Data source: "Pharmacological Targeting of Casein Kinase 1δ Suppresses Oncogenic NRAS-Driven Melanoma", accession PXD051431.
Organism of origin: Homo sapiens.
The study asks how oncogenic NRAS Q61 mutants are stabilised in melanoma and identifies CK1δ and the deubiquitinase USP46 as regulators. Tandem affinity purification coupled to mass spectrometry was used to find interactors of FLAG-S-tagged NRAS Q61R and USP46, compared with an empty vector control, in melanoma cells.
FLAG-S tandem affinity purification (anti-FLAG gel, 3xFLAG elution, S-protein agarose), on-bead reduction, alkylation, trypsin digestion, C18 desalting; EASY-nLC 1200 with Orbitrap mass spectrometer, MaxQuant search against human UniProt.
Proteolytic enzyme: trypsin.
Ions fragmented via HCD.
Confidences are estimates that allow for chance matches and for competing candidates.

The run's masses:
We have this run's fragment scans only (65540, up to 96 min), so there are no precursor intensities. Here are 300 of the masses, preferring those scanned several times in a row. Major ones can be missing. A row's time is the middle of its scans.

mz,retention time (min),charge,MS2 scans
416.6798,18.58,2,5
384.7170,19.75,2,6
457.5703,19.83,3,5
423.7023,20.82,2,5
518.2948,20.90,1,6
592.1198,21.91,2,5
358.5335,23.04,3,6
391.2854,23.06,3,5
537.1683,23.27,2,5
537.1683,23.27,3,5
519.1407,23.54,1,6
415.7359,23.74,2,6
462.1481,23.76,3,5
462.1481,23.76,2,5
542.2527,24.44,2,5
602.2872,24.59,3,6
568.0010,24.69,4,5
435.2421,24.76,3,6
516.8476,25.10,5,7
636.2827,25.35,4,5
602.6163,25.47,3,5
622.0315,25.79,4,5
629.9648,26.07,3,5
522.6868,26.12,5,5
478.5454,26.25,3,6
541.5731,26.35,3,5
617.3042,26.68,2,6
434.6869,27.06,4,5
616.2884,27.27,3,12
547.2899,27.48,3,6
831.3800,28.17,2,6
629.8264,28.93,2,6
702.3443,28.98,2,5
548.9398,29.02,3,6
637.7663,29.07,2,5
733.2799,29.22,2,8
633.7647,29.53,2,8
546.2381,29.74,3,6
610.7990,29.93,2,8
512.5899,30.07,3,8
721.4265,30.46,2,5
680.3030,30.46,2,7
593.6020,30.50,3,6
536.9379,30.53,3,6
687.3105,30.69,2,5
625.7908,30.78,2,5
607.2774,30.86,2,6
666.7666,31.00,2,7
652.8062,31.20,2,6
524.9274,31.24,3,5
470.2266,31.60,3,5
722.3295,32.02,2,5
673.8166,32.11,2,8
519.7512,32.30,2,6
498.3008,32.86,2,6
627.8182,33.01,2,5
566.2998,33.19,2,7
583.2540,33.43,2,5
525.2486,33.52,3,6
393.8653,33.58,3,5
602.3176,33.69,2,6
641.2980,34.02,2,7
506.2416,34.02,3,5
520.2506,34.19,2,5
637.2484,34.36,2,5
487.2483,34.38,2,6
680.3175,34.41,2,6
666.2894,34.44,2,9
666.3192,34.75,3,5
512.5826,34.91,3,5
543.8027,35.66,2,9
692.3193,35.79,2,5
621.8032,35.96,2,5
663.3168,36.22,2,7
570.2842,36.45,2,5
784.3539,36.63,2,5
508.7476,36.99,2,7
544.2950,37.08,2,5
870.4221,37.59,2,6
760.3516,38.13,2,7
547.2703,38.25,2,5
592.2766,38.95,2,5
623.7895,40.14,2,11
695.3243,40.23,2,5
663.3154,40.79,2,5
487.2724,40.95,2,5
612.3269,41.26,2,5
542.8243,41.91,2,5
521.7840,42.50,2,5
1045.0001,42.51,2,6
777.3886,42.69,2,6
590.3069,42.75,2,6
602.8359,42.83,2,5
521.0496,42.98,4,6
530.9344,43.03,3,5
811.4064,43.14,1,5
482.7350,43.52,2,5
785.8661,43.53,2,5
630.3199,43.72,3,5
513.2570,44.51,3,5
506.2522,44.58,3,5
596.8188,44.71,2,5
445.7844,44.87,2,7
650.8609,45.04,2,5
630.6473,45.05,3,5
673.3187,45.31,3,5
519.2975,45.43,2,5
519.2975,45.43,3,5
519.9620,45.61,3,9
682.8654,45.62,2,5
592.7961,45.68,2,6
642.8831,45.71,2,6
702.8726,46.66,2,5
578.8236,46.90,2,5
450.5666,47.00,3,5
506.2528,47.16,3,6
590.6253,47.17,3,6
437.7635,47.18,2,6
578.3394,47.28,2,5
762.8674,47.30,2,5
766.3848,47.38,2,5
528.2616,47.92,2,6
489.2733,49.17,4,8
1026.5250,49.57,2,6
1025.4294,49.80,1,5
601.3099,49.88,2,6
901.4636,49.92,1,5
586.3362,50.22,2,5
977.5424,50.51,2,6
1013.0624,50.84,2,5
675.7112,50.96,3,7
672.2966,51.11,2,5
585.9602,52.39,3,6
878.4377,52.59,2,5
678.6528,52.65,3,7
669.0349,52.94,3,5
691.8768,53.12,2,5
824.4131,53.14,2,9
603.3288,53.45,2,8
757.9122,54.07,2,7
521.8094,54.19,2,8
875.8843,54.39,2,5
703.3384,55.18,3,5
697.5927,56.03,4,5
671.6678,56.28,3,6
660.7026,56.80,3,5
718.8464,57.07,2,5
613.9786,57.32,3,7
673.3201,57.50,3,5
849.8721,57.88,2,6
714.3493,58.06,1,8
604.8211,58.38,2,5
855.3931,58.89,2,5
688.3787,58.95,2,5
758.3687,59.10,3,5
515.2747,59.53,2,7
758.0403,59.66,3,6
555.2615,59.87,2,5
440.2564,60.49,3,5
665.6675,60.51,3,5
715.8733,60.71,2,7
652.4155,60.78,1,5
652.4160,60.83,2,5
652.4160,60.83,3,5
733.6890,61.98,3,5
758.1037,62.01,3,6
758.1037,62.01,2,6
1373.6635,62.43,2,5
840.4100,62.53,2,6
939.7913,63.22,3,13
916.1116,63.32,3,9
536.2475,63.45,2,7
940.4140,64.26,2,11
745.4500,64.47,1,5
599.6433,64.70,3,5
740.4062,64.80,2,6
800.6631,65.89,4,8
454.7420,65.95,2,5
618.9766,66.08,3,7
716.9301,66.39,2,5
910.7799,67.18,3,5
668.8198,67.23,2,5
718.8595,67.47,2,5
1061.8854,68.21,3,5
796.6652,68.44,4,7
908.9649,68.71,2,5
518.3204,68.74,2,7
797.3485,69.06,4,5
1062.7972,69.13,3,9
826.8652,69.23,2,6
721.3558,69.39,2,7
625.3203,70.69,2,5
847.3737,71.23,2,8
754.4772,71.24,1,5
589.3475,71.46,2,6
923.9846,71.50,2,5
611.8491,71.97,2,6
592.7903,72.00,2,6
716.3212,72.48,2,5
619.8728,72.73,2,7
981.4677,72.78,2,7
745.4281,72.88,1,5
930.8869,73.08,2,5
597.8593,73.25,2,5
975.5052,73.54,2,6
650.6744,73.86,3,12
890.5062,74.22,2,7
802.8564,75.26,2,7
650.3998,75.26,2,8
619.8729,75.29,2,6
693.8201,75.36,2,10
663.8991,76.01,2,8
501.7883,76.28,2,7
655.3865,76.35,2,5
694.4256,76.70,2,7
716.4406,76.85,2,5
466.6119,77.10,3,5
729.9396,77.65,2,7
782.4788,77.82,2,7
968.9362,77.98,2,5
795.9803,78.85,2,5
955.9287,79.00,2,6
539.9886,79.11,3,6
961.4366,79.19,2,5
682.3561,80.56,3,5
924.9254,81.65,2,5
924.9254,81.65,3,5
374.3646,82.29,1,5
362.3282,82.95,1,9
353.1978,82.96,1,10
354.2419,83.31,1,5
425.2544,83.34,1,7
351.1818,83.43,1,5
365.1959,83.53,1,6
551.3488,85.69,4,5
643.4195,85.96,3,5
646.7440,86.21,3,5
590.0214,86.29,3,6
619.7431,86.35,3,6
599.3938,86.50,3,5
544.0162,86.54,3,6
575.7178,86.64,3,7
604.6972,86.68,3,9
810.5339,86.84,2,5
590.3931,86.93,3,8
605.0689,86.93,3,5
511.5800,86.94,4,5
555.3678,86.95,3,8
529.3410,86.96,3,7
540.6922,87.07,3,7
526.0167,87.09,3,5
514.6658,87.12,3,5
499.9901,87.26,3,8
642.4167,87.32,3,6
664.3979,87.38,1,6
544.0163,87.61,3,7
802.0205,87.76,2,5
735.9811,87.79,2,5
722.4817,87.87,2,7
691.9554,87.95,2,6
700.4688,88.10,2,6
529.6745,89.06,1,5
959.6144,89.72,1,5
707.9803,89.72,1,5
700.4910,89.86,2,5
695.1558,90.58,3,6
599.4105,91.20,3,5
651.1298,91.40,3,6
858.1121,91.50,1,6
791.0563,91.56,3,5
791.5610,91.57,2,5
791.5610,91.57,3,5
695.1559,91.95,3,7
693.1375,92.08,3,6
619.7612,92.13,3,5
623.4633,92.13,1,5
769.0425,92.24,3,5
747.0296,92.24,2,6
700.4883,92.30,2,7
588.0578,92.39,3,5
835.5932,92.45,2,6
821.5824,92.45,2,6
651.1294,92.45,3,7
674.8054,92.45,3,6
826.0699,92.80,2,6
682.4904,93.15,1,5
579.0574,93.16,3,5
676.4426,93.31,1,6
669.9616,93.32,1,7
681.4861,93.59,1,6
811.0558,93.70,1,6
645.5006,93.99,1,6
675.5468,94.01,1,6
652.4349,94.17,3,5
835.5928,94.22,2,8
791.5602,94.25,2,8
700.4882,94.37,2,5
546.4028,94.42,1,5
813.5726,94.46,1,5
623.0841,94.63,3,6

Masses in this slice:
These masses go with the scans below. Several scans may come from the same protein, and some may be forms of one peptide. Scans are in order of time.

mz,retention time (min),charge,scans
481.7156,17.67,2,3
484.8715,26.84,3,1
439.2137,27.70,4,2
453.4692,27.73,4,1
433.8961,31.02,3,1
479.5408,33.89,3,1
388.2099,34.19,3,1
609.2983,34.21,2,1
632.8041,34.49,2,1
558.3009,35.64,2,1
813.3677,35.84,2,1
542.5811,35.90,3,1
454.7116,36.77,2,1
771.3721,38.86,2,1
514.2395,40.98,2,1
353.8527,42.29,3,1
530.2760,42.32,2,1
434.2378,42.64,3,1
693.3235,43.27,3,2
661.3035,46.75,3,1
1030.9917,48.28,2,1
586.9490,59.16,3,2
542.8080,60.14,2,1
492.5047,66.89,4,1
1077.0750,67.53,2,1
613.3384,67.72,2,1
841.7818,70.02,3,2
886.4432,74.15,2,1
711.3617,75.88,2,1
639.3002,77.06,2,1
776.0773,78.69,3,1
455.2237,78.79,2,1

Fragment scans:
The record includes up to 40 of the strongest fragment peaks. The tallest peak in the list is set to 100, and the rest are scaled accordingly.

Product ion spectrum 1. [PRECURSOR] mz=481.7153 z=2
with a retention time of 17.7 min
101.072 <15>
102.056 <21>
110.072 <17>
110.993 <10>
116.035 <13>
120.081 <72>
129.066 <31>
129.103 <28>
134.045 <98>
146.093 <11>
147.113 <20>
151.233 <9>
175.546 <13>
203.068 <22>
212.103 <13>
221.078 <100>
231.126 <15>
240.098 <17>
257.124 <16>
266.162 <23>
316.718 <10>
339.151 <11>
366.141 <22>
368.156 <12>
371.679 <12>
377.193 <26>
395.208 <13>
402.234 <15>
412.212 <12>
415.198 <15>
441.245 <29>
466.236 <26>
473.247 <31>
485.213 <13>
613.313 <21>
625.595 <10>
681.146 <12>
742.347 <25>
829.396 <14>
Assigned peaks: 134.045 (y1), 221.078 (y2), 266.162 (b2), 395.208 (b3), 466.236 (b4), 613.313 (b5), 742.347 (b6), 371.679 (b6(2+)), 829.396 (b7), 415.198 (b7(2+)), 116.035 (y1-H2O), 203.068 (y2-H2O), 377.193 (b3-H2O), 485.213 (int HEAF), 102.056 (imm E), 110.072 (imm H), 120.081 (imm F)
Peptide: KHEAFESD
Confidence: 98%

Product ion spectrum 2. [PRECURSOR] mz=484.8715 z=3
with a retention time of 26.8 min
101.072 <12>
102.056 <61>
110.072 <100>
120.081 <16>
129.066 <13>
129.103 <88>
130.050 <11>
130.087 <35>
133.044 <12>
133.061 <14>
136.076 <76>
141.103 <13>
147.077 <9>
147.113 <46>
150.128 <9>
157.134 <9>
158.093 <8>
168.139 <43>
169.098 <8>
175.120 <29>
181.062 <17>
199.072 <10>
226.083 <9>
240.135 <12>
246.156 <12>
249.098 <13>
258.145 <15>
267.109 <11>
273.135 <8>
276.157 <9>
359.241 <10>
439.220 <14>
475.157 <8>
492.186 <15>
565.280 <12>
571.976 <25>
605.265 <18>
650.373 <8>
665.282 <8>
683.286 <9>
Assigned peaks: 147.113 (y1), 276.157 (y2), 439.220 (y3), 683.286 (y5), 605.265 (y9(2+)), 129.103 (y1-H2O), 130.087 (y1-NH3), 258.145 (y2-H2O), 665.282 (y5-H2O), 226.083 (b2-H2O), 492.186 (b4-H2O), 102.056 (a1), 249.098 (int EH-H2O), 267.109 (int EH), 110.072 (imm H), 136.076 (imm Y)
Peptide: ENEHLM[Oxidation]EDYEK
Confidence: 99%

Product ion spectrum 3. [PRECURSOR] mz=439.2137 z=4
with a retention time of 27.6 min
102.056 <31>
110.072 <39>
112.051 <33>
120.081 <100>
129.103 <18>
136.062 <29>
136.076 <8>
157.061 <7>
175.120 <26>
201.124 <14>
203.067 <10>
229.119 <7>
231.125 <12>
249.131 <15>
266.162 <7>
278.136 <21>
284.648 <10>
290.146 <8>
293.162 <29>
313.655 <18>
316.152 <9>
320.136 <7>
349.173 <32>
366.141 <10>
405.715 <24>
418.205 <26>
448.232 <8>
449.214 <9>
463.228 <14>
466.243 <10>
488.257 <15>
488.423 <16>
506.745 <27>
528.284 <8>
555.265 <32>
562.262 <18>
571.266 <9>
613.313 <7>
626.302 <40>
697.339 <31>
Compared with scan 1, this peptide measures about 791.41 Da heavier. Recurring here: that scan's b2, b4 and b5.
Assigned peaks: 175.120 (y1), 290.146 (y2), 418.205 (y3), 555.265 (y4), 278.136 (y4(2+)), 626.302 (y5), 313.655 (y5(2+)), 697.339 (y6), 349.173 (y6(2+)), 405.715 (y7(2+)), 463.228 (y8(2+)), 506.745 (y9(2+)), 571.266 (y10(2+)), 266.162 (b2), 466.243 (b4), 613.313 (b5), 562.262 (y10-H2O(2+)), 448.232 (b4-H2O), 449.214 (b4-NH3), 201.124 (int DL-CO), 203.067 (int SD), 229.119 (int DL), 316.152 (int SDL), 102.056 (imm E), 110.072 (imm H), 120.081 (imm F)
Peptide: KHEAFESDLAAHQDR
Confidence: 99%

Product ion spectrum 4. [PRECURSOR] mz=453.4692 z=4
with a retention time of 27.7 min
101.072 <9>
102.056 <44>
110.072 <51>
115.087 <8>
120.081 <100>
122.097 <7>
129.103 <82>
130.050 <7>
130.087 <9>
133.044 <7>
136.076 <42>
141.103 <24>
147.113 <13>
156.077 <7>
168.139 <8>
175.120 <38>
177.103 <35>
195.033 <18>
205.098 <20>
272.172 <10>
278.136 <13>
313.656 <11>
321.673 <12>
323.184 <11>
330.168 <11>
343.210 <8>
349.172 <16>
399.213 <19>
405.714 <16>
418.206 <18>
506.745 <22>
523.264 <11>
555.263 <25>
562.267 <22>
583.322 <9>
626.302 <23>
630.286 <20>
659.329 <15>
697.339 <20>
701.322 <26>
Compared with scan 3, the neutral mass is about 57.02 Da heavier. Shared peaks include scan 3's y4, y4(2+), y5, y5(2+), y6, y6(2+), y7(2+) and y9(2+). Shifted by that mass: that scan's b2 to 323.184, b4 to 523.264.
Assigned peaks: 175.120 (y1), 418.206 (y3), 555.263 (y4), 278.136 (y4(2+)), 626.302 (y5), 313.656 (y5(2+)), 697.339 (y6), 349.172 (y6(2+)), 405.714 (y7(2+)), 506.745 (y9(2+)), 323.184 (b2), 523.264 (b4), 562.267 (y10-H2O(2+)), 101.072 (imm Q), 102.056 (imm E), 110.072 (imm H), 120.081 (imm F)
Peptide: KH[Carbamidomethyl]EAFESDLAAHQDR
Confidence: 70%

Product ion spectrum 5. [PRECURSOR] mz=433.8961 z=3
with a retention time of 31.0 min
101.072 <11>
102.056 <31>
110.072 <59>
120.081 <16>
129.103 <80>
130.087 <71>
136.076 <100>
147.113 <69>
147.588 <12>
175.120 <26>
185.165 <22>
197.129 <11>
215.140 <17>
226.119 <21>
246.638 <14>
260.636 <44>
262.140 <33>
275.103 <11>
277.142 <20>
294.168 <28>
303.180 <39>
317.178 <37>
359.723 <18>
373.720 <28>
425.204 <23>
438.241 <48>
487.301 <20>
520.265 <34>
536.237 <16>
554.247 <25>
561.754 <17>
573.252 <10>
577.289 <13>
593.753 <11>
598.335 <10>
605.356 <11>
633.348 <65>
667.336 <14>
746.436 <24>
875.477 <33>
Assigned peaks: 147.113 (y1), 262.140 (y2), 425.204 (y3), 554.247 (y4), 667.336 (y5), 294.168 (b2), 147.588 (b2(2+)), 520.265 (b4), 260.636 (b4(2+)), 633.348 (b5), 317.178 (b5(2+)), 746.436 (b6), 373.720 (b6(2+)), 875.477 (b7), 438.241 (b7(2+)), 577.289 (b9(2+)), 129.103 (y1-H2O), 130.087 (y1-NH3), 536.237 (y4-H2O), 277.142 (b2-NH3), 605.356 (a5), 102.056 (imm E), 110.072 (imm H), 136.076 (imm Y)
Peptide: HRPELIEYDK
Confidence: 99%

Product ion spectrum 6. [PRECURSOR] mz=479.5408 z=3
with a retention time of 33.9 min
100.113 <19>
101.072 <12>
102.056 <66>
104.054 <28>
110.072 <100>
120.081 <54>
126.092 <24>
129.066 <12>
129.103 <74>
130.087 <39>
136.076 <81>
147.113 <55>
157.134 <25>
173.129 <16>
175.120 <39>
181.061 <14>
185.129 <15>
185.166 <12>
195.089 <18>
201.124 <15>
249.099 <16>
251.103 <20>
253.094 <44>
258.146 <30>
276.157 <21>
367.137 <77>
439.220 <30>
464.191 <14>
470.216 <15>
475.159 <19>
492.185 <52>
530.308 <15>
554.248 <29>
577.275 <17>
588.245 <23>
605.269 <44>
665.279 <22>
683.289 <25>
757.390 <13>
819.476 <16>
Compared with scan 2, this peptide measures about 15.99 Da lighter. Recurring here: scan 2's y1, y2, y3 and y5.
Assigned peaks: 147.113 (y1), 276.157 (y2), 439.220 (y3), 554.248 (y4), 683.289 (y5), 129.103 (y1-H2O), 130.087 (y1-NH3), 258.146 (y2-H2O), 665.279 (y5-H2O), 492.185 (b4-H2O), 605.269 (b5-H2O), 102.056 (a1), 104.054 (imm M), 110.072 (imm H), 136.076 (imm Y)
Peptide: ENEHLMEDYEK
Confidence: 99%

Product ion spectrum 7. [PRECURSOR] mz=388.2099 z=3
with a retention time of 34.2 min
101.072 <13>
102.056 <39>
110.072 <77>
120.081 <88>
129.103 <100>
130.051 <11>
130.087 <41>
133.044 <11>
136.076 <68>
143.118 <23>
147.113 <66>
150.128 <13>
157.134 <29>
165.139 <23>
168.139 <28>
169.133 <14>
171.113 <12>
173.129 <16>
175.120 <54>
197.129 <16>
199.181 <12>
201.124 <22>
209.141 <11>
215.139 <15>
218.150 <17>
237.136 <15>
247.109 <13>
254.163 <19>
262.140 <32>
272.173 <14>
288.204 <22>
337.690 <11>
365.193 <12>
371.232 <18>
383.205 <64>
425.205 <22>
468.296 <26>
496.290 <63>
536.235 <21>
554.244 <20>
Relative to scan 5, the neutral mass is about 137.06 Da lighter. Shared peaks include that scan's y1, y2, y3 and y4. Moved by the same mass: scan 5's b4 to 383.205 (b3 here), b5 to 496.290 (b4 here).
Assigned peaks: 147.113 (y1), 262.140 (y2), 425.205 (y3), 554.244 (y4), 254.163 (b2), 383.205 (b3), 496.290 (b4), 129.103 (y1-H2O), 130.087 (y1-NH3), 536.235 (y4-H2O), 237.136 (b2-NH3), 365.193 (b3-H2O), 468.296 (a4), 102.056 (imm E), 136.076 (imm Y)
Peptide: RPELIEYDK
Confidence: 99%

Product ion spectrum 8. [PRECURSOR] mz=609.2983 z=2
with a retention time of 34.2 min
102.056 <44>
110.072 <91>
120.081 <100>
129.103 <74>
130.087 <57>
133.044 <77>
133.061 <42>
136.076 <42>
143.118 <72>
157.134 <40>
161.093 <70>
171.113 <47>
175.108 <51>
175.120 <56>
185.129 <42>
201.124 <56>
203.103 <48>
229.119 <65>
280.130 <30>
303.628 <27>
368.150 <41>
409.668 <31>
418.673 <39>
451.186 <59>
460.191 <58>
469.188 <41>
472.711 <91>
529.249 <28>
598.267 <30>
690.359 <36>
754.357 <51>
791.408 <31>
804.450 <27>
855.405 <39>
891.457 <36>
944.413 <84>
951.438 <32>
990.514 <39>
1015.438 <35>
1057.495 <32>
Assigned peaks: 161.093 (y2), 944.413 (b8), 472.711 (b8(2+)), 1057.495 (b9), 529.249 (b9(2+)), 102.056 (imm E), 110.072 (imm H), 120.081 (imm F)
Peptide: KHEAFESDLAA
Confidence: 35%

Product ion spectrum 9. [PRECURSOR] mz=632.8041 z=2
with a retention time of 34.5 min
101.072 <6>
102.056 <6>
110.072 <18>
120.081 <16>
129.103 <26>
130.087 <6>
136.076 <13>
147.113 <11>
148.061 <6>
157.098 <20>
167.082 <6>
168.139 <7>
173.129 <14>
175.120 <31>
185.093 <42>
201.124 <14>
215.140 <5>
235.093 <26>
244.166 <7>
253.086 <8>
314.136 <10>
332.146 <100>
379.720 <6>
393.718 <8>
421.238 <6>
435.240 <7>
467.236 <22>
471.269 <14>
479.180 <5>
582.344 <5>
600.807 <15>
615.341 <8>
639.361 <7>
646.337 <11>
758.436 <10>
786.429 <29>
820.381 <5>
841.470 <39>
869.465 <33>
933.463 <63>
Assigned peaks: 148.061 (y1), 235.093 (y2), 332.146 (y3), 479.180 (y4), 201.124 (b2), 471.269 (b4), 639.361 (b6), 786.429 (b7), 393.718 (b7(2+)), 933.463 (b8), 467.236 (b8(2+)), 314.136 (y3-H2O), 869.465 (b8-CH4SO), 173.129 (a2), 758.436 (a7), 600.807 (precursor-CH4SO(2+)), 157.098 (int PS-CO), 167.082 (int PS-H2O), 185.093 (int PS), 102.056 (imm E), 120.081 (imm F)
Peptide: ISNRPAFM[Oxidation]PSE
Confidence: 50%
Other contenders: LSNRPAFM[Oxidation]PSE - 50%
The I/L forms fit the peaks equally well.

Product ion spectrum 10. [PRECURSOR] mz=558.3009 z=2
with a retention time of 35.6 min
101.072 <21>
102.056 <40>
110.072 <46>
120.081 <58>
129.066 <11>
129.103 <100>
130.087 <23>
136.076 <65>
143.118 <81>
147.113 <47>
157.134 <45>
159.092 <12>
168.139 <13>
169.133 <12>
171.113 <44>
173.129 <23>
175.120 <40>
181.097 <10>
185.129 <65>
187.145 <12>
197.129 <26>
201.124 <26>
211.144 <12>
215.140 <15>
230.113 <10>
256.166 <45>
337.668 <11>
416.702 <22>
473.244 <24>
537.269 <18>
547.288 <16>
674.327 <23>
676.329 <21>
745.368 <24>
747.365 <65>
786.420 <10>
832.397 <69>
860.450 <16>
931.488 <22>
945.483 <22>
Assigned peaks: 147.113 (y1), 537.269 (y4), 674.327 (y5), 337.668 (y5(2+)), 745.368 (y6), 832.397 (y7), 416.702 (y7(2+)), 945.483 (y8), 473.244 (y8(2+)), 171.113 (b2), 129.103 (y1-H2O), 130.087 (y1-NH3), 143.118 (a2), 173.129 (int IS-CO), 201.124 (int IS), 101.072 (imm Q), 110.072 (imm H), 120.081 (imm F)
Peptide: GLISAHDQFK
Confidence: 99%

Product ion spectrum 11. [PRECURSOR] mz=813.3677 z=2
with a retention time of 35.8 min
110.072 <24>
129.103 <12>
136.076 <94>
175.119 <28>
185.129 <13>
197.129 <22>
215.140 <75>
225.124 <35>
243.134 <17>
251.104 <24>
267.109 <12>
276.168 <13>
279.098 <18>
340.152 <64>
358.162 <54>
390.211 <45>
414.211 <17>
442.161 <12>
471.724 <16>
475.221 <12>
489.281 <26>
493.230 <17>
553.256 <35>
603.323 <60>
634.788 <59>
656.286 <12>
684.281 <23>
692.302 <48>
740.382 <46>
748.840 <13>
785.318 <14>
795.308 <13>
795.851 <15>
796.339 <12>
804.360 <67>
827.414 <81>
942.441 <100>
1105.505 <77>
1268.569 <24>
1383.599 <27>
Assigned peaks: 175.119 (y1), 276.168 (y2), 390.211 (y3), 489.281 (y4), 603.323 (y5), 740.382 (y6), 827.414 (y7), 414.211 (y7(2+)), 942.441 (y8), 471.724 (y8(2+)), 1105.505 (y9), 553.256 (y9(2+)), 1268.569 (y10), 634.788 (y10(2+)), 1383.599 (y11), 692.302 (y11(2+)), 748.840 (y12(2+)), 243.134 (b2), 358.162 (b3), 225.124 (b2-H2O), 340.152 (b3-H2O), 215.140 (a2), 804.360 (precursor-H2O(2+)), 251.104 (int DY-CO), 279.098 (int DY), 442.161 (int DYY), 110.072 (imm H), 136.076 (imm Y)
Peptide: ELDYYDSHNVNTR
Confidence: 99%

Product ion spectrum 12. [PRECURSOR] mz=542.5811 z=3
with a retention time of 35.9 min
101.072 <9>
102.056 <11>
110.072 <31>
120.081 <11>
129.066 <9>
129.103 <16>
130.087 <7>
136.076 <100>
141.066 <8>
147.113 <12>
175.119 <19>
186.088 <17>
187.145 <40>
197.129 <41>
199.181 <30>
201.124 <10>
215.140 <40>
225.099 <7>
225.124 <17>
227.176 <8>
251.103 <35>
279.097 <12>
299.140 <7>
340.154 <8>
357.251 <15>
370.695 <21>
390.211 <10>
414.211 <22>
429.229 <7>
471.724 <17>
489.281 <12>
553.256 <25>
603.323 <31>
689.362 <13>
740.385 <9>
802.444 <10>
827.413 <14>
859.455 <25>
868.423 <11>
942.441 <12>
The same neutral mass as scan 11, at another charge and at about the same time. The peaks in common include that scan's y4, y5, y6, y7, y7(2+), y8, y8(2+) and y9(2+).
Assigned peaks: 175.119 (y1), 390.211 (y3), 489.281 (y4), 603.323 (y5), 740.385 (y6), 370.695 (y6(2+)), 827.413 (y7), 414.211 (y7(2+)), 942.441 (y8), 471.724 (y8(2+)), 553.256 (y9(2+)), 225.124 (b2-H2O), 340.154 (b3-H2O), 102.056 (a1), 215.140 (a2), 225.099 (int SH), 251.103 (int DY-CO), 279.097 (int DY), 110.072 (imm H), 136.076 (imm Y)
Peptide: ELDYYDSHNVNTR
Confidence: 99%

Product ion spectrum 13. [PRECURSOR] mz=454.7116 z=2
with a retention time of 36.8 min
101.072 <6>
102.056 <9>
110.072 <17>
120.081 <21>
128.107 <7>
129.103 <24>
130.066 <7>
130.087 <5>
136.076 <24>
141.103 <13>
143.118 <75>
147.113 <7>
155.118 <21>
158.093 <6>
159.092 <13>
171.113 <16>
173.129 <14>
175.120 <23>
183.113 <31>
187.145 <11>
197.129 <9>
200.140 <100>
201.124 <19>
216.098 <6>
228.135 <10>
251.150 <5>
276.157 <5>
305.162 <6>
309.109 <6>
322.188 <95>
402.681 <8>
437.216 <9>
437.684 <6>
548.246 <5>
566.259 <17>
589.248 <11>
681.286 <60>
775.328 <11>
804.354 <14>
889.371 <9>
Assigned peaks: 175.120 (y1), 322.188 (y2), 437.216 (y3), 566.259 (y4), 681.286 (y5), 228.135 (b2), 158.093 (y1-NH3), 305.162 (y2-NH3), 548.246 (y4-H2O), 200.140 (a2), 102.056 (imm E), 120.081 (imm F)
Peptide: NIDEDFR
Confidence: 99%

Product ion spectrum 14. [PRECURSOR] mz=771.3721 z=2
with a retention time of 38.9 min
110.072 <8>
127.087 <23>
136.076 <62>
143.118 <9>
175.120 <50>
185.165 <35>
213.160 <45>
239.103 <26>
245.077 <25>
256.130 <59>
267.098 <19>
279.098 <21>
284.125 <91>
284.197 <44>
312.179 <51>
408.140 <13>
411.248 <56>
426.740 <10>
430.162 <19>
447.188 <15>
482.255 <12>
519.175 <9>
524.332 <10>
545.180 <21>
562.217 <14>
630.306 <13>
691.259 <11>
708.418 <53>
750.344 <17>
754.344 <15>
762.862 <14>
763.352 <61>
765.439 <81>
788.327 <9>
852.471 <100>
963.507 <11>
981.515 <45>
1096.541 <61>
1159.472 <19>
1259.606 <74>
Assigned peaks: 788.327 (y6), 1159.472 (y9), 213.160 (b2), 284.197 (b3), 185.165 (a2), 762.862 (precursor-NH3(2+)), 110.072 (imm H)
Peptide: VLAVNQENEHLM[Oxidation]E
Confidence: 75%

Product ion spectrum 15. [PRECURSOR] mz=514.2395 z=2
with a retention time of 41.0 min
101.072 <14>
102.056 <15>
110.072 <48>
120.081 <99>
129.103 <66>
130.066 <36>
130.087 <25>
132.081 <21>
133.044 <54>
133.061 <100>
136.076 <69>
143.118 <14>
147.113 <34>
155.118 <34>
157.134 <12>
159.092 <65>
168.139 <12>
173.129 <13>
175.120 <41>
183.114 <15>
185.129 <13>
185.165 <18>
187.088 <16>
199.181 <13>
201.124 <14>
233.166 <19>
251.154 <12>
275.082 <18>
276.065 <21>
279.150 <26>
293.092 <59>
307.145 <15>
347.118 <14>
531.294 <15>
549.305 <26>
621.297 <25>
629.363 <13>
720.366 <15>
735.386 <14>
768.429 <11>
Assigned peaks: 133.061 (y1), 293.092 (y2), 549.305 (b5), 735.386 (b6), 275.082 (y2-H2O), 276.065 (y2-NH3), 531.294 (b5-H2O), 120.081 (imm F), 133.044 (imm C(cam)), 159.092 (imm W)
Peptide: KTFTAWC[Carbamidomethyl]N
Confidence: 70%

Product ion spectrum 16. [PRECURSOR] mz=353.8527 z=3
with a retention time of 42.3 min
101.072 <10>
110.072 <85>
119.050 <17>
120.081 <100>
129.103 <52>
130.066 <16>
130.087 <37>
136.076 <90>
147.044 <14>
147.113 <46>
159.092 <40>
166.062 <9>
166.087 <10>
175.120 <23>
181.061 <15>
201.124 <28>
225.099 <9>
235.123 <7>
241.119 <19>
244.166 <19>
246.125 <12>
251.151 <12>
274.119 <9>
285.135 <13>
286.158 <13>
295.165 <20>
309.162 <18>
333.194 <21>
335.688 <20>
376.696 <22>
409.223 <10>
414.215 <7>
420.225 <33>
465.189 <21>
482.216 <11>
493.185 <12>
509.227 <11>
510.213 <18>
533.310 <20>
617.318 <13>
Assigned peaks: 147.113 (y1), 333.194 (y2), 420.225 (y3), 533.310 (y4), 335.688 (y5(2+)), 409.223 (y6(2+)), 129.103 (y1-H2O), 130.087 (y1-NH3), 225.099 (b2-H2O), 509.227 (b4-H2O), 510.213 (b4-NH3), 101.072 (a1), 201.124 (int IS), 246.125 (int SW-CO), 251.151 (int HI), 274.119 (int SW), 285.135 (int FH), 110.072 (imm H), 120.081 (imm F), 159.092 (imm W)
Peptide: QNFHISWK
Confidence: 99%

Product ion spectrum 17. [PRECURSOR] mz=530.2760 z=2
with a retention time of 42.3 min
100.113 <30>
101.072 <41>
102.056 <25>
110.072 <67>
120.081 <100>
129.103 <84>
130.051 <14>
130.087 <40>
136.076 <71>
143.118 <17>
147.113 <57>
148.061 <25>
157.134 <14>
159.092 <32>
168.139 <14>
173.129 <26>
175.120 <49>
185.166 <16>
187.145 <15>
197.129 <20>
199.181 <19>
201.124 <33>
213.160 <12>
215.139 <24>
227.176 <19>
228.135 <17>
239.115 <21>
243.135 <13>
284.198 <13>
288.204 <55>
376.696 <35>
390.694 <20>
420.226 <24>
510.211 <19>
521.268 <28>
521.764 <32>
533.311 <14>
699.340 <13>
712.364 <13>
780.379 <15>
Assigned peaks: 147.113 (y1), 420.226 (y3), 533.311 (y4), 129.103 (y1-H2O), 130.087 (y1-NH3), 510.211 (b4-NH3), 101.072 (a1), 521.268 (precursor-H2O(2+)), 521.764 (precursor-NH3(2+)), 110.072 (imm H), 120.081 (imm F), 159.092 (imm W)
Peptide: QNFHISWK
Confidence: 50%

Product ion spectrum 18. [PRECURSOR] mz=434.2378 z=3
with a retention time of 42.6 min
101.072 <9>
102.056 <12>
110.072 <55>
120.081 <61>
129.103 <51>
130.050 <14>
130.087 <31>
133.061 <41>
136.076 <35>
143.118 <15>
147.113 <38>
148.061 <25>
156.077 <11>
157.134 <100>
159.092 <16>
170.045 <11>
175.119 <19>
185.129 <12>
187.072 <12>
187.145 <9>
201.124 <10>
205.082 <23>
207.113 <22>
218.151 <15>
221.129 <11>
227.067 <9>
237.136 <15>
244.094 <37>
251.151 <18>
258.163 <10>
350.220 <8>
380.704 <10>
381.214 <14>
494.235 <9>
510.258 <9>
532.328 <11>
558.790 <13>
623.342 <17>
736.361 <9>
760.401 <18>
Assigned peaks: 147.113 (y1), 218.151 (y2), 381.214 (y3), 510.258 (y4), 623.342 (y5), 760.401 (y6), 380.704 (y6(2+)), 558.790 (y9(2+)), 185.129 (b2), 129.103 (y1-H2O), 130.087 (y1-NH3), 201.124 (y2-NH3), 157.134 (a2), 244.094 (int DQ), 251.151 (int LH), 494.235 (int DQLH), 101.072 (imm Q), 102.056 (imm E), 110.072 (imm H), 136.076 (imm Y)
Peptide: AIDQLHLEYAK
Confidence: 99%

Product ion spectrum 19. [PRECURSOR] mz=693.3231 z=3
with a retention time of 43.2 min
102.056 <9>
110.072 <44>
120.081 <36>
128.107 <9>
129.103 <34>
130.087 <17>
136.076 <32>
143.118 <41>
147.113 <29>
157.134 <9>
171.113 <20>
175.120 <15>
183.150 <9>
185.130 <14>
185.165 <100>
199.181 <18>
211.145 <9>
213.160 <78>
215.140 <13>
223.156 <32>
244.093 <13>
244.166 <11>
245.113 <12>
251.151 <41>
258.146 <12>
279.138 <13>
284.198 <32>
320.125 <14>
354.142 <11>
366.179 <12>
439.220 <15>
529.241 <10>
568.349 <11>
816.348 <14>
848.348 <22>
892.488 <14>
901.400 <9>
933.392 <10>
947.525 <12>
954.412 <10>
Assigned peaks: 147.113 (y1), 439.220 (y3), 848.348 (y13(2+)), 933.392 (y15(2+)), 213.160 (b2), 284.198 (b3), 129.103 (y1-H2O), 130.087 (y1-NH3), 258.146 (y2-H2O), 816.348 (y13-CH4SO(2+)), 901.400 (y15-CH4SO(2+)), 185.165 (a2), 143.118 (int AV-CO), 157.134 (int LA-CO), 171.113 (int AV), 185.130 (int LA), 223.156 (int HL-CO), 244.093 (int N[Deamidated]Q), 251.151 (int HL), 102.056 (imm E), 110.072 (imm H), 136.076 (imm Y)
Peptide: VLAVN[Deamidated]QENEHLM[Oxidation]EDYEK
Confidence: 40%
Other contenders: VLAVNQEN[Deamidated]EHLM[Oxidation]EDYEK - 35%; VLAVNQ[Deamidated]ENEHLM[Oxidation]EDYEK - 5%
Positional isomers that this scan does not fully resolve.

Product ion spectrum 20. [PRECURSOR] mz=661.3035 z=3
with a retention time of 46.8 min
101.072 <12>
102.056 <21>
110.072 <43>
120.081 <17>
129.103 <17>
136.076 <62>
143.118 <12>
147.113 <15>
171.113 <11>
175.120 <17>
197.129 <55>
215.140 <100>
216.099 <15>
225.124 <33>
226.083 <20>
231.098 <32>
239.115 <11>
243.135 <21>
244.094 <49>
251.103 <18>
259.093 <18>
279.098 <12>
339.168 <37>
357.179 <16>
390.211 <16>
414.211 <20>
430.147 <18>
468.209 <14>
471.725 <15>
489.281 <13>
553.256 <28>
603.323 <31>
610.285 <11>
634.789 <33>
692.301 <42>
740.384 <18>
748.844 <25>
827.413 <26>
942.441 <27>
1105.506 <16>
Relative to scan 12, this peptide measures about 356.17 Da heavier. Recurring here: scan 12's y4, y5, y6, y7, y7(2+), y8, y8(2+) and y9(2+).
Assigned peaks: 175.120 (y1), 390.211 (y3), 489.281 (y4), 603.323 (y5), 740.384 (y6), 827.413 (y7), 414.211 (y7(2+)), 942.441 (y8), 471.725 (y8(2+)), 1105.506 (y9), 553.256 (y9(2+)), 634.789 (y10(2+)), 692.301 (y11(2+)), 748.844 (y12(2+)), 243.135 (b2), 357.179 (b3), 225.124 (b2-H2O), 339.168 (b3-H2O), 468.209 (b4-H2O), 102.056 (a1), 215.140 (a2), 216.099 (int NT), 226.083 (int NE-H2O), 244.094 (int NE), 251.103 (int DY-CO), 279.098 (int DY), 110.072 (imm H), 136.076 (imm Y)
Peptide: ELNELDYYDSHNVNTR
Confidence: 99%

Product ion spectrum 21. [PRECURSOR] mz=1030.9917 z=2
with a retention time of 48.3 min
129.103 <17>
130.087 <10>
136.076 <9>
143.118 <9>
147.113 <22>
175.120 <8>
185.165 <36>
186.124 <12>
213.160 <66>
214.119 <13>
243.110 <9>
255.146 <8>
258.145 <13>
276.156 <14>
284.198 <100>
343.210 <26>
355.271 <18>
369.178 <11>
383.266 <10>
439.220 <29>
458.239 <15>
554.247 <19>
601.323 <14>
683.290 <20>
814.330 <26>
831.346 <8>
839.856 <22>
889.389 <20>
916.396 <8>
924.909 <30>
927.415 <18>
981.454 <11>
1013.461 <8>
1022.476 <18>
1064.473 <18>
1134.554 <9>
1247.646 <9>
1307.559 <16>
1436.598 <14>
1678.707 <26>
Relative to scan 6, this peptide measures about 624.37 Da heavier. Shared peaks include scan 6's y1, y2, y3, y4 and y5.
Assigned peaks: 147.113 (y1), 276.156 (y2), 439.220 (y3), 554.247 (y4), 683.290 (y5), 814.330 (y6), 927.415 (y7), 1064.473 (y8), 1307.559 (y10), 1436.598 (y11), 1678.707 (y13), 839.856 (y13(2+)), 889.389 (y14(2+)), 924.909 (y15(2+)), 981.454 (y16(2+)), 213.160 (b2), 284.198 (b3), 383.266 (b4), 1134.554 (b10), 1247.646 (b11), 129.103 (y1-H2O), 130.087 (y1-NH3), 258.145 (y2-H2O), 831.346 (y13-NH3(2+)), 916.396 (y15-NH3(2+)), 185.165 (a2), 355.271 (a4), 1022.476 (precursor-NH3(2+)), 186.124 (int VN-CO), 214.119 (int VN), 243.110 (int NQ), 136.076 (imm Y)
Peptide: VLAVNQENEHLMEDYEK
Confidence: 99%

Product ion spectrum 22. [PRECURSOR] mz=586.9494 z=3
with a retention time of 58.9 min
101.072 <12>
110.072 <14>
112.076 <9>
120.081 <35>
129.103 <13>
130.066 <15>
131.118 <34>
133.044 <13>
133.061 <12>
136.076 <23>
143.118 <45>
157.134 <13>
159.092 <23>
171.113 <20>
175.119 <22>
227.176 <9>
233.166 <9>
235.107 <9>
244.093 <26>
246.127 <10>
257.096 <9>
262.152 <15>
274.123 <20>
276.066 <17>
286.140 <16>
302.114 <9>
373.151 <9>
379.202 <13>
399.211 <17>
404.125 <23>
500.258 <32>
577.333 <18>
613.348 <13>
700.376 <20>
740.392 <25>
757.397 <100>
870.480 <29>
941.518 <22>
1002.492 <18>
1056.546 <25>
Assigned peaks: 175.119 (y1), 262.152 (y2), 399.211 (y3), 500.258 (y4), 613.348 (y5), 700.376 (y6), 757.397 (y7), 379.202 (y7(2+)), 870.480 (y8), 941.518 (y9), 1056.546 (y10), 274.123 (b2), 246.127 (a2), 143.118 (int LG-CO), 171.113 (int LG), 244.093 (int DQ), 276.066 (int C[Carbamidomethyl]D), 302.114 (int WD), 373.151 (int WDA), 404.125 (int C[Carbamidomethyl]DQ), 101.072 (imm Q), 110.072 (imm H), 133.044 (imm C(cam)), 159.092 (imm W)
Peptide: IC[Carbamidomethyl]DQWDALGSLTHSR
Confidence: 99%

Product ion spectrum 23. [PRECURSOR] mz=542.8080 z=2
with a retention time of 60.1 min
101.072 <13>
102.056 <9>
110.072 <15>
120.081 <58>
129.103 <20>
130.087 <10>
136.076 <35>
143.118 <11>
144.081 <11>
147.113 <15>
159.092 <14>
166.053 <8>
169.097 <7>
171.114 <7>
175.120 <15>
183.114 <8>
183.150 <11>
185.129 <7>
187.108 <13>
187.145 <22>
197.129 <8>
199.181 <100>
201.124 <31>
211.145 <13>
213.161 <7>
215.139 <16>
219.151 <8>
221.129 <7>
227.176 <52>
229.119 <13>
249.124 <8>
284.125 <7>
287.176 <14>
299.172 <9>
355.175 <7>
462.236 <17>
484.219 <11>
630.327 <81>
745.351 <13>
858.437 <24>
Assigned peaks: 147.113 (y1), 462.236 (y3), 630.327 (y5), 745.351 (y6), 858.437 (y7), 227.176 (b2), 129.103 (y1-H2O), 130.087 (y1-NH3), 199.181 (a2), 169.097 (int PA), 201.124 (int LD-CO), 229.119 (int LD), 284.125 (int DPA), 355.175 (int PAW), 484.219 (int PAWE), 102.056 (imm E), 159.092 (imm W)
Peptide: LLLDPAWEK
Confidence: 99%

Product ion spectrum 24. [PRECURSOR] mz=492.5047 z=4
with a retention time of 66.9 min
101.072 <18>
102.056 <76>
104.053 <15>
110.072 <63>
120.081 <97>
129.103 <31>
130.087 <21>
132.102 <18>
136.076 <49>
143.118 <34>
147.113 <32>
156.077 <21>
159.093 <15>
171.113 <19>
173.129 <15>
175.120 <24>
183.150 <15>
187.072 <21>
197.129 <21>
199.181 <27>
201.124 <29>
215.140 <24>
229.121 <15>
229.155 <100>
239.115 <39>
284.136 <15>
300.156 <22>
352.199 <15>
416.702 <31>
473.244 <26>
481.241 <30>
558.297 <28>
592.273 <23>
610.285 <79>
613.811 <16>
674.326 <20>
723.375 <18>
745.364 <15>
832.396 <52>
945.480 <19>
Against scan 10, this peptide measures about 851.40 Da heavier. Recurring here: that scan's y1, y5, y6, y7, y7(2+), y8 and y8(2+).
Assigned peaks: 147.113 (y1), 674.326 (y5), 745.364 (y6), 832.396 (y7), 416.702 (y7(2+)), 945.480 (y8), 473.244 (y8(2+)), 558.297 (y10(2+)), 239.115 (b2), 352.199 (b3), 481.241 (b4), 610.285 (b5), 723.375 (b6), 129.103 (y1-H2O), 130.087 (y1-NH3), 613.811 (y11-H2O(2+)), 592.273 (b5-H2O), 143.118 (int GL-CO), 171.113 (int GL), 173.129 (int IS-CO), 187.072 (int EG), 197.129 (int TI-H2O), 201.124 (int IS), 215.140 (int TI), 300.156 (int IEG), 101.072 (imm Q), 102.056 (imm E), 110.072 (imm H), 120.081 (imm F)
Peptide: HTIEEIEGLISAHDQFK
Confidence: 99%

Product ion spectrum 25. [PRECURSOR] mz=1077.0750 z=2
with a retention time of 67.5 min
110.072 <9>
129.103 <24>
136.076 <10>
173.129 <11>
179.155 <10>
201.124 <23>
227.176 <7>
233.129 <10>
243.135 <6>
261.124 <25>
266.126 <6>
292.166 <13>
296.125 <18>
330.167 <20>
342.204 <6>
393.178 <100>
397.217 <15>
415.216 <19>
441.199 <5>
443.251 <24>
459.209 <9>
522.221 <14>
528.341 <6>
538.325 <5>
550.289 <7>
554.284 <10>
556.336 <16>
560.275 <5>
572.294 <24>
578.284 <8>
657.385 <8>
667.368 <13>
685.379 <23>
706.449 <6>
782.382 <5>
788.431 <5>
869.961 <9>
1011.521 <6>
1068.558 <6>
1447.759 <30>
Assigned peaks: 397.217 (y3), 782.382 (y6), 1447.759 (y12), 788.431 (y13(2+)), 869.961 (y14(2+)), 201.124 (b2), 415.216 (b4), 578.284 (b5), 1011.521 (b17(2+)), 243.135 (y2-NH3), 560.275 (b5-H2O), 173.129 (a2), 550.289 (a5), 1068.558 (precursor-NH3(2+)), 342.204 (int LDL), 110.072 (imm H), 136.076 (imm Y)
Peptide: SIVDYKPNLDLLEQQHQL
Confidence: 90%

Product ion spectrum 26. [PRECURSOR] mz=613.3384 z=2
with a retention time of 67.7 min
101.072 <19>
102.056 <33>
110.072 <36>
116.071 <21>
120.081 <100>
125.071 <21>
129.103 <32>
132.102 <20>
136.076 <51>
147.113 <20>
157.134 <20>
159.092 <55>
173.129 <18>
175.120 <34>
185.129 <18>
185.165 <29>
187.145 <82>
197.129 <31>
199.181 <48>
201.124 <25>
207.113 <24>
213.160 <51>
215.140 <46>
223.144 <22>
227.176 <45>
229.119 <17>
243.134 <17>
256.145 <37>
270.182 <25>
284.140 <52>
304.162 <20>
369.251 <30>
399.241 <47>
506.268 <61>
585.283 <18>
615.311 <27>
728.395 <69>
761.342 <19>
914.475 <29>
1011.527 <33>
Assigned peaks: 116.071 (y1), 615.311 (y5), 728.395 (y6), 914.475 (y7), 215.140 (b2), 1011.527 (b8), 506.268 (b8(2+)), 197.129 (b2-H2O), 187.145 (a2), 102.056 (imm E), 159.092 (imm W)
Peptide: TIPWLEDRVP
Confidence: 99%

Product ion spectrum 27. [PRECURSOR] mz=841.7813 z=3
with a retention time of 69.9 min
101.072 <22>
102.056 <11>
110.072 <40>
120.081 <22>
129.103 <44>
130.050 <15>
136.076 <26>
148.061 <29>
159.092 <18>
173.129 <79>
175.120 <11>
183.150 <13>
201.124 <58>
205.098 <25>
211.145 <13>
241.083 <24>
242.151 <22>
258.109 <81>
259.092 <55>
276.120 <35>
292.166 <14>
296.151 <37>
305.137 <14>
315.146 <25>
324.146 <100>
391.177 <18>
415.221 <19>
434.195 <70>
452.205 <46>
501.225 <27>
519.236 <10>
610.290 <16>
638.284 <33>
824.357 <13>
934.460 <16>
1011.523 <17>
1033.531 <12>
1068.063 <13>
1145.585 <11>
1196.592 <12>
Compared with scan 25, the neutral mass is about 370.19 Da heavier. The peaks in common include scan 25's b2, b4 and b17(2+).
Assigned peaks: 148.061 (y1), 276.120 (y2), 201.124 (b2), 415.221 (b4), 1145.585 (b10), 1011.523 (b17(2+)), 1068.063 (b18(2+)), 130.050 (y1-H2O), 258.109 (y2-H2O), 259.092 (y2-NH3), 173.129 (a2), 242.151 (int QL), 292.166 (int YK), 101.072 (imm Q), 102.056 (imm E), 110.072 (imm H), 136.076 (imm Y)
Peptide: SIVDYKPNLDLLEQQHQLIQE
Confidence: 90%

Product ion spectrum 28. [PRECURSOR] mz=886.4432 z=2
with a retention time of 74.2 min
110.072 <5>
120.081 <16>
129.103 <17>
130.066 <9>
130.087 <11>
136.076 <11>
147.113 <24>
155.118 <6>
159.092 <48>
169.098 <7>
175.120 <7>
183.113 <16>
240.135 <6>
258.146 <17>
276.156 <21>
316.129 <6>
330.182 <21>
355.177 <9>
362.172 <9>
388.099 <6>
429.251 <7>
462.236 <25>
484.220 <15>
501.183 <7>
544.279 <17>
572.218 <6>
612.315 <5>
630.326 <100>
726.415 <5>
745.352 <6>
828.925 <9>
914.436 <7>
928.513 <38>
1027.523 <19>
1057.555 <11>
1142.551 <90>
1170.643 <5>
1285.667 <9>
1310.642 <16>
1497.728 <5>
Relative to scan 23, the neutral mass is about 687.27 Da heavier. Recurring here: that scan's y1, y3, y5 and y6. Moved by the same mass: scan 23's b2 to 914.436 (b7 here).
Assigned peaks: 147.113 (y1), 276.156 (y2), 462.236 (y3), 630.326 (y5), 745.352 (y6), 828.925 (y13(2+)), 914.436 (b7), 1027.523 (b8), 1142.551 (b9), 1310.642 (b11), 129.103 (y1-H2O), 130.087 (y1-NH3), 258.146 (y2-H2O), 612.315 (y5-H2O), 169.098 (int PA), 316.129 (int WE), 355.177 (int PAW), 484.220 (int PAWE), 159.092 (imm W)
Peptide: DWDRDLLLDPAWEK
Confidence: 99%

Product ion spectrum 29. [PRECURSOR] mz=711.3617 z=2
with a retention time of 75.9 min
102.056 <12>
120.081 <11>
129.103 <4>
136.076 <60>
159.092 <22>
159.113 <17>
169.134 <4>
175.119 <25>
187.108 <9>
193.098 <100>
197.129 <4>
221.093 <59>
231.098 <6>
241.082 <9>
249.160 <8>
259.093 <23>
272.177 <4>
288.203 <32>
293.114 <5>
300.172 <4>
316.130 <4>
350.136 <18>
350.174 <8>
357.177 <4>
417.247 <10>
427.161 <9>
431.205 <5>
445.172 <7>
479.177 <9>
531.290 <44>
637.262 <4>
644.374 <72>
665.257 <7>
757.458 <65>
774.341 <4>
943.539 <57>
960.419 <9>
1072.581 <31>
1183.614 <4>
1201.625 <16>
Assigned peaks: 175.119 (y1), 288.203 (y2), 417.247 (y3), 531.290 (y4), 644.374 (y5), 757.458 (y6), 943.539 (y7), 1072.581 (y8), 1201.625 (y9), 221.093 (b2), 350.136 (b3), 479.177 (b4), 665.257 (b5), 1183.614 (y9-H2O), 193.098 (a2), 637.262 (a5), 231.098 (int EE-CO), 241.082 (int EE-H2O), 259.093 (int EE), 272.177 (int WL-CO), 293.114 (int YE), 300.172 (int WL), 316.130 (int EW), 357.177 (int LNE), 427.161 (int EEW-H2O), 445.172 (int EEW), 102.056 (imm E), 136.076 (imm Y), 159.092 (imm W)
Peptide: GYEEWLLNEIR
Confidence: 99%

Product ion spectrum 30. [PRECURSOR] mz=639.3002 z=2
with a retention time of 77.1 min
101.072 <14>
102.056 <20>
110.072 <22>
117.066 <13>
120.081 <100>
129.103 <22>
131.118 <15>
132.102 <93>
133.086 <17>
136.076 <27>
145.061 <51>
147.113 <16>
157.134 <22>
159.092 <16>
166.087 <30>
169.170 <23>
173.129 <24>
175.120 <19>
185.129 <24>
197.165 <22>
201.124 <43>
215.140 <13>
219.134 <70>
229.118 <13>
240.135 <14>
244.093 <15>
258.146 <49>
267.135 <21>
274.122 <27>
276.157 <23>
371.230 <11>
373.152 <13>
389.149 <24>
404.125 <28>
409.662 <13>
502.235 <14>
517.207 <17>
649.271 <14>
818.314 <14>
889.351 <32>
Relative to scan 22, this peptide measures about 481.24 Da lighter. Shared peaks include that scan's b2. Shifted by that mass: that scan's y5 to 132.102 (y1 here), y6 to 219.134 (y2 here), y7 to 276.157 (y3 here).
Assigned peaks: 132.102 (y1), 219.134 (y2), 276.157 (y3), 274.122 (b2), 389.149 (b3), 517.207 (b4), 818.314 (b6), 889.351 (b7), 201.124 (y2-H2O), 258.146 (y3-H2O), 371.230 (y4-H2O), 373.152 (int WDA), 404.125 (int C[Carbamidomethyl]DQ), 101.072 (imm Q), 159.092 (imm W)
Peptide: IC[Carbamidomethyl]DQWDALGSL
Confidence: 99%

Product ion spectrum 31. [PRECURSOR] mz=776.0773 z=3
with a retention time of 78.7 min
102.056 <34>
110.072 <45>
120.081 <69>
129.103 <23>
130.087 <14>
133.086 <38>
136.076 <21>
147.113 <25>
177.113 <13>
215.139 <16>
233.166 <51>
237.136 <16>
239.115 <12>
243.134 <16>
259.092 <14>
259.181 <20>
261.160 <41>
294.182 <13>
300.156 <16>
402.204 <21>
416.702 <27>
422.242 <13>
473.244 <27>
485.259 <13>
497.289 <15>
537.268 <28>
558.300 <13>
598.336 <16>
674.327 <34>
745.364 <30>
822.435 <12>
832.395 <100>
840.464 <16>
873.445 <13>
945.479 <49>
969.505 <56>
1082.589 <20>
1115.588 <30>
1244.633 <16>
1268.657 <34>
Compared with scan 24, the neutral mass is about 359.22 Da heavier. Shared peaks include scan 24's y1, y5, y6, y7, y7(2+), y8, y8(2+) and y10(2+). Moved by the same mass: scan 24's b2 to 598.336 (b5 here), b4 to 840.464 (b7 here), b5 to 969.505 (b8 here), b6 to 1082.589 (b9 here).
Assigned peaks: 147.113 (y1), 294.182 (y2), 422.242 (y3), 537.268 (y4), 674.327 (y5), 745.364 (y6), 832.395 (y7), 416.702 (y7(2+)), 945.479 (y8), 473.244 (y8(2+)), 1115.588 (y10), 558.300 (y10(2+)), 1244.633 (y11), 261.160 (b2), 497.289 (b4), 598.336 (b5), 840.464 (b7), 969.505 (b8), 485.259 (b8(2+)), 1082.589 (b9), 1268.657 (b11), 129.103 (y1-H2O), 130.087 (y1-NH3), 233.166 (a2), 215.139 (int TI), 237.136 (int VH), 239.115 (int HT), 243.134 (int IE), 259.092 (int EE), 300.156 (int IEG), 102.056 (imm E), 110.072 (imm H), 120.081 (imm F)
Peptide: FIVHTIEEIEGLISAHDQFK
Confidence: 99%

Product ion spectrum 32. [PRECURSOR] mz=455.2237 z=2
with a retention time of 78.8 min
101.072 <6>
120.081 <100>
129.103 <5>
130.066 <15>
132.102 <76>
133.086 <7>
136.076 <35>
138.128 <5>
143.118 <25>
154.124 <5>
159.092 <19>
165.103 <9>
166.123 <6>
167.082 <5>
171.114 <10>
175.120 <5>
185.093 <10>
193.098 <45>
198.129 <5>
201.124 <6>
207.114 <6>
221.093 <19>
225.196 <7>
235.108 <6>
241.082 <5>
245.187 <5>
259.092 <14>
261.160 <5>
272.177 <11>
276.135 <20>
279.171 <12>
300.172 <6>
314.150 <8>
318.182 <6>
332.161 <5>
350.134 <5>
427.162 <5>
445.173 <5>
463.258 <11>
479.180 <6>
Relative to scan 29, this peptide measures about 512.28 Da lighter. The peaks in common include scan 29's b2, b3 and b4. Moved by the same mass: that scan's y5 to 132.102 (y1 here), y6 to 245.187 (y2 here).
Assigned peaks: 132.102 (y1), 245.187 (y2), 221.093 (b2), 350.134 (b3), 479.180 (b4), 193.098 (a2), 427.162 (int EEW-H2O), 445.173 (int EEW), 136.076 (imm Y), 159.092 (imm W)
Peptide: GYEEWLL
Confidence: 95%

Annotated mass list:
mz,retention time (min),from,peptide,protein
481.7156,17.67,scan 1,KHEAFESD,ACTN4 (or a close relative)
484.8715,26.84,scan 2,ENEHLM[Oxidation]EDYEK,ACTN4
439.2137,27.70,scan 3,KHEAFESDLAAHQDR,ACTN4 (or a close relative)
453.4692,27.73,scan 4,KH[Carbamidomethyl]EAFESDLAAHQDR (uncertain),"ACTN4 (or a close relative), if the peptide is right"
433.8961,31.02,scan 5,HRPELIEYDK,ACTN4
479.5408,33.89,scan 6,ENEHLMEDYEK,ACTN4
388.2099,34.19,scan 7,RPELIEYDK,ACTN4
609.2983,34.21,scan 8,KHEAFESDLAA (only a guess),"ACTN4 (or a close relative), if the peptide is right"
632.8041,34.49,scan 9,ISNRPAFM[Oxidation]PSE (I or L uncertain),ACTN4 (or a close relative)
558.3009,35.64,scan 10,GLISAHDQFK,ACTN4
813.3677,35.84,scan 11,ELDYYDSHNVNTR,ACTN4
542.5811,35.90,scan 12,ELDYYDSHNVNTR,ACTN4
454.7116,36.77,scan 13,NIDEDFR,ACTN4
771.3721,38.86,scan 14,VLAVNQENEHLM[Oxidation]E (uncertain),"ACTN4, if the peptide is right"
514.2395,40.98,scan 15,KTFTAWC[Carbamidomethyl]N (uncertain),"ACTN4 (or a close relative), if the peptide is right"
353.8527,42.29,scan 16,QNFHISWK,ACTN4 (or a close relative)
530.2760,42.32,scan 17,QNFHISWK (only a guess),"ACTN4 (or a close relative), if the peptide is right"
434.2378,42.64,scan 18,AIDQLHLEYAK,ACTN4
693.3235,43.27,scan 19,VLAVN[Deamidated]QENEHLM[Oxidation]EDYEK (only a guess),"ACTN4, if the peptide is right"
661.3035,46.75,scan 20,ELNELDYYDSHNVNTR,ACTN4
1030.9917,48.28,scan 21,VLAVNQENEHLMEDYEK,ACTN4
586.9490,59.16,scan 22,IC[Carbamidomethyl]DQWDALGSLTHSR,ACTN4
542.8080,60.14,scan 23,LLLDPAWEK,ACTN4 (or a close relative)
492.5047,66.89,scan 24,HTIEEIEGLISAHDQFK,ACTN4
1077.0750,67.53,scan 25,SIVDYKPNLDLLEQQHQL,ACTN4
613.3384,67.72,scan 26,TIPWLEDRVP,ACTN4
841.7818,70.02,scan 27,SIVDYKPNLDLLEQQHQLIQE,ACTN4
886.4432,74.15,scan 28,DWDRDLLLDPAWEK,ACTN4 (or a close relative)
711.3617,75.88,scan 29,GYEEWLLNEIR,ACTN4 (or a close relative)
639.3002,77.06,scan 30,IC[Carbamidomethyl]DQWDALGSL,ACTN4
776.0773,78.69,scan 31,FIVHTIEEIEGLISAHDQFK,ACTN4
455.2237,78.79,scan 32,GYEEWLL,ACTN4 (or a close relative)

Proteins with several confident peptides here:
- Scans 1, 2, 3, 5, 6, 7, 9, 10, 11, 12, 13, 16, 18, 20, 21, 22, 23, 24, 25, 26, 27, 28, 29, 30, 31 and 32: 24 peptides of Alpha-actinin-4 (ACTN4, O43707). These scans cover residues 37-50, 73-79, 186-193, 205-214, 284-300, 312-321, 366-376, 396-406, 455-469, 479-494, 498-512, 525-535, 555-574 and 696-716 of its 911 residues. 8 of the peptides could also come from a close relative. Scans 4, 8, 14, 15, 17 and 19 may belong here too.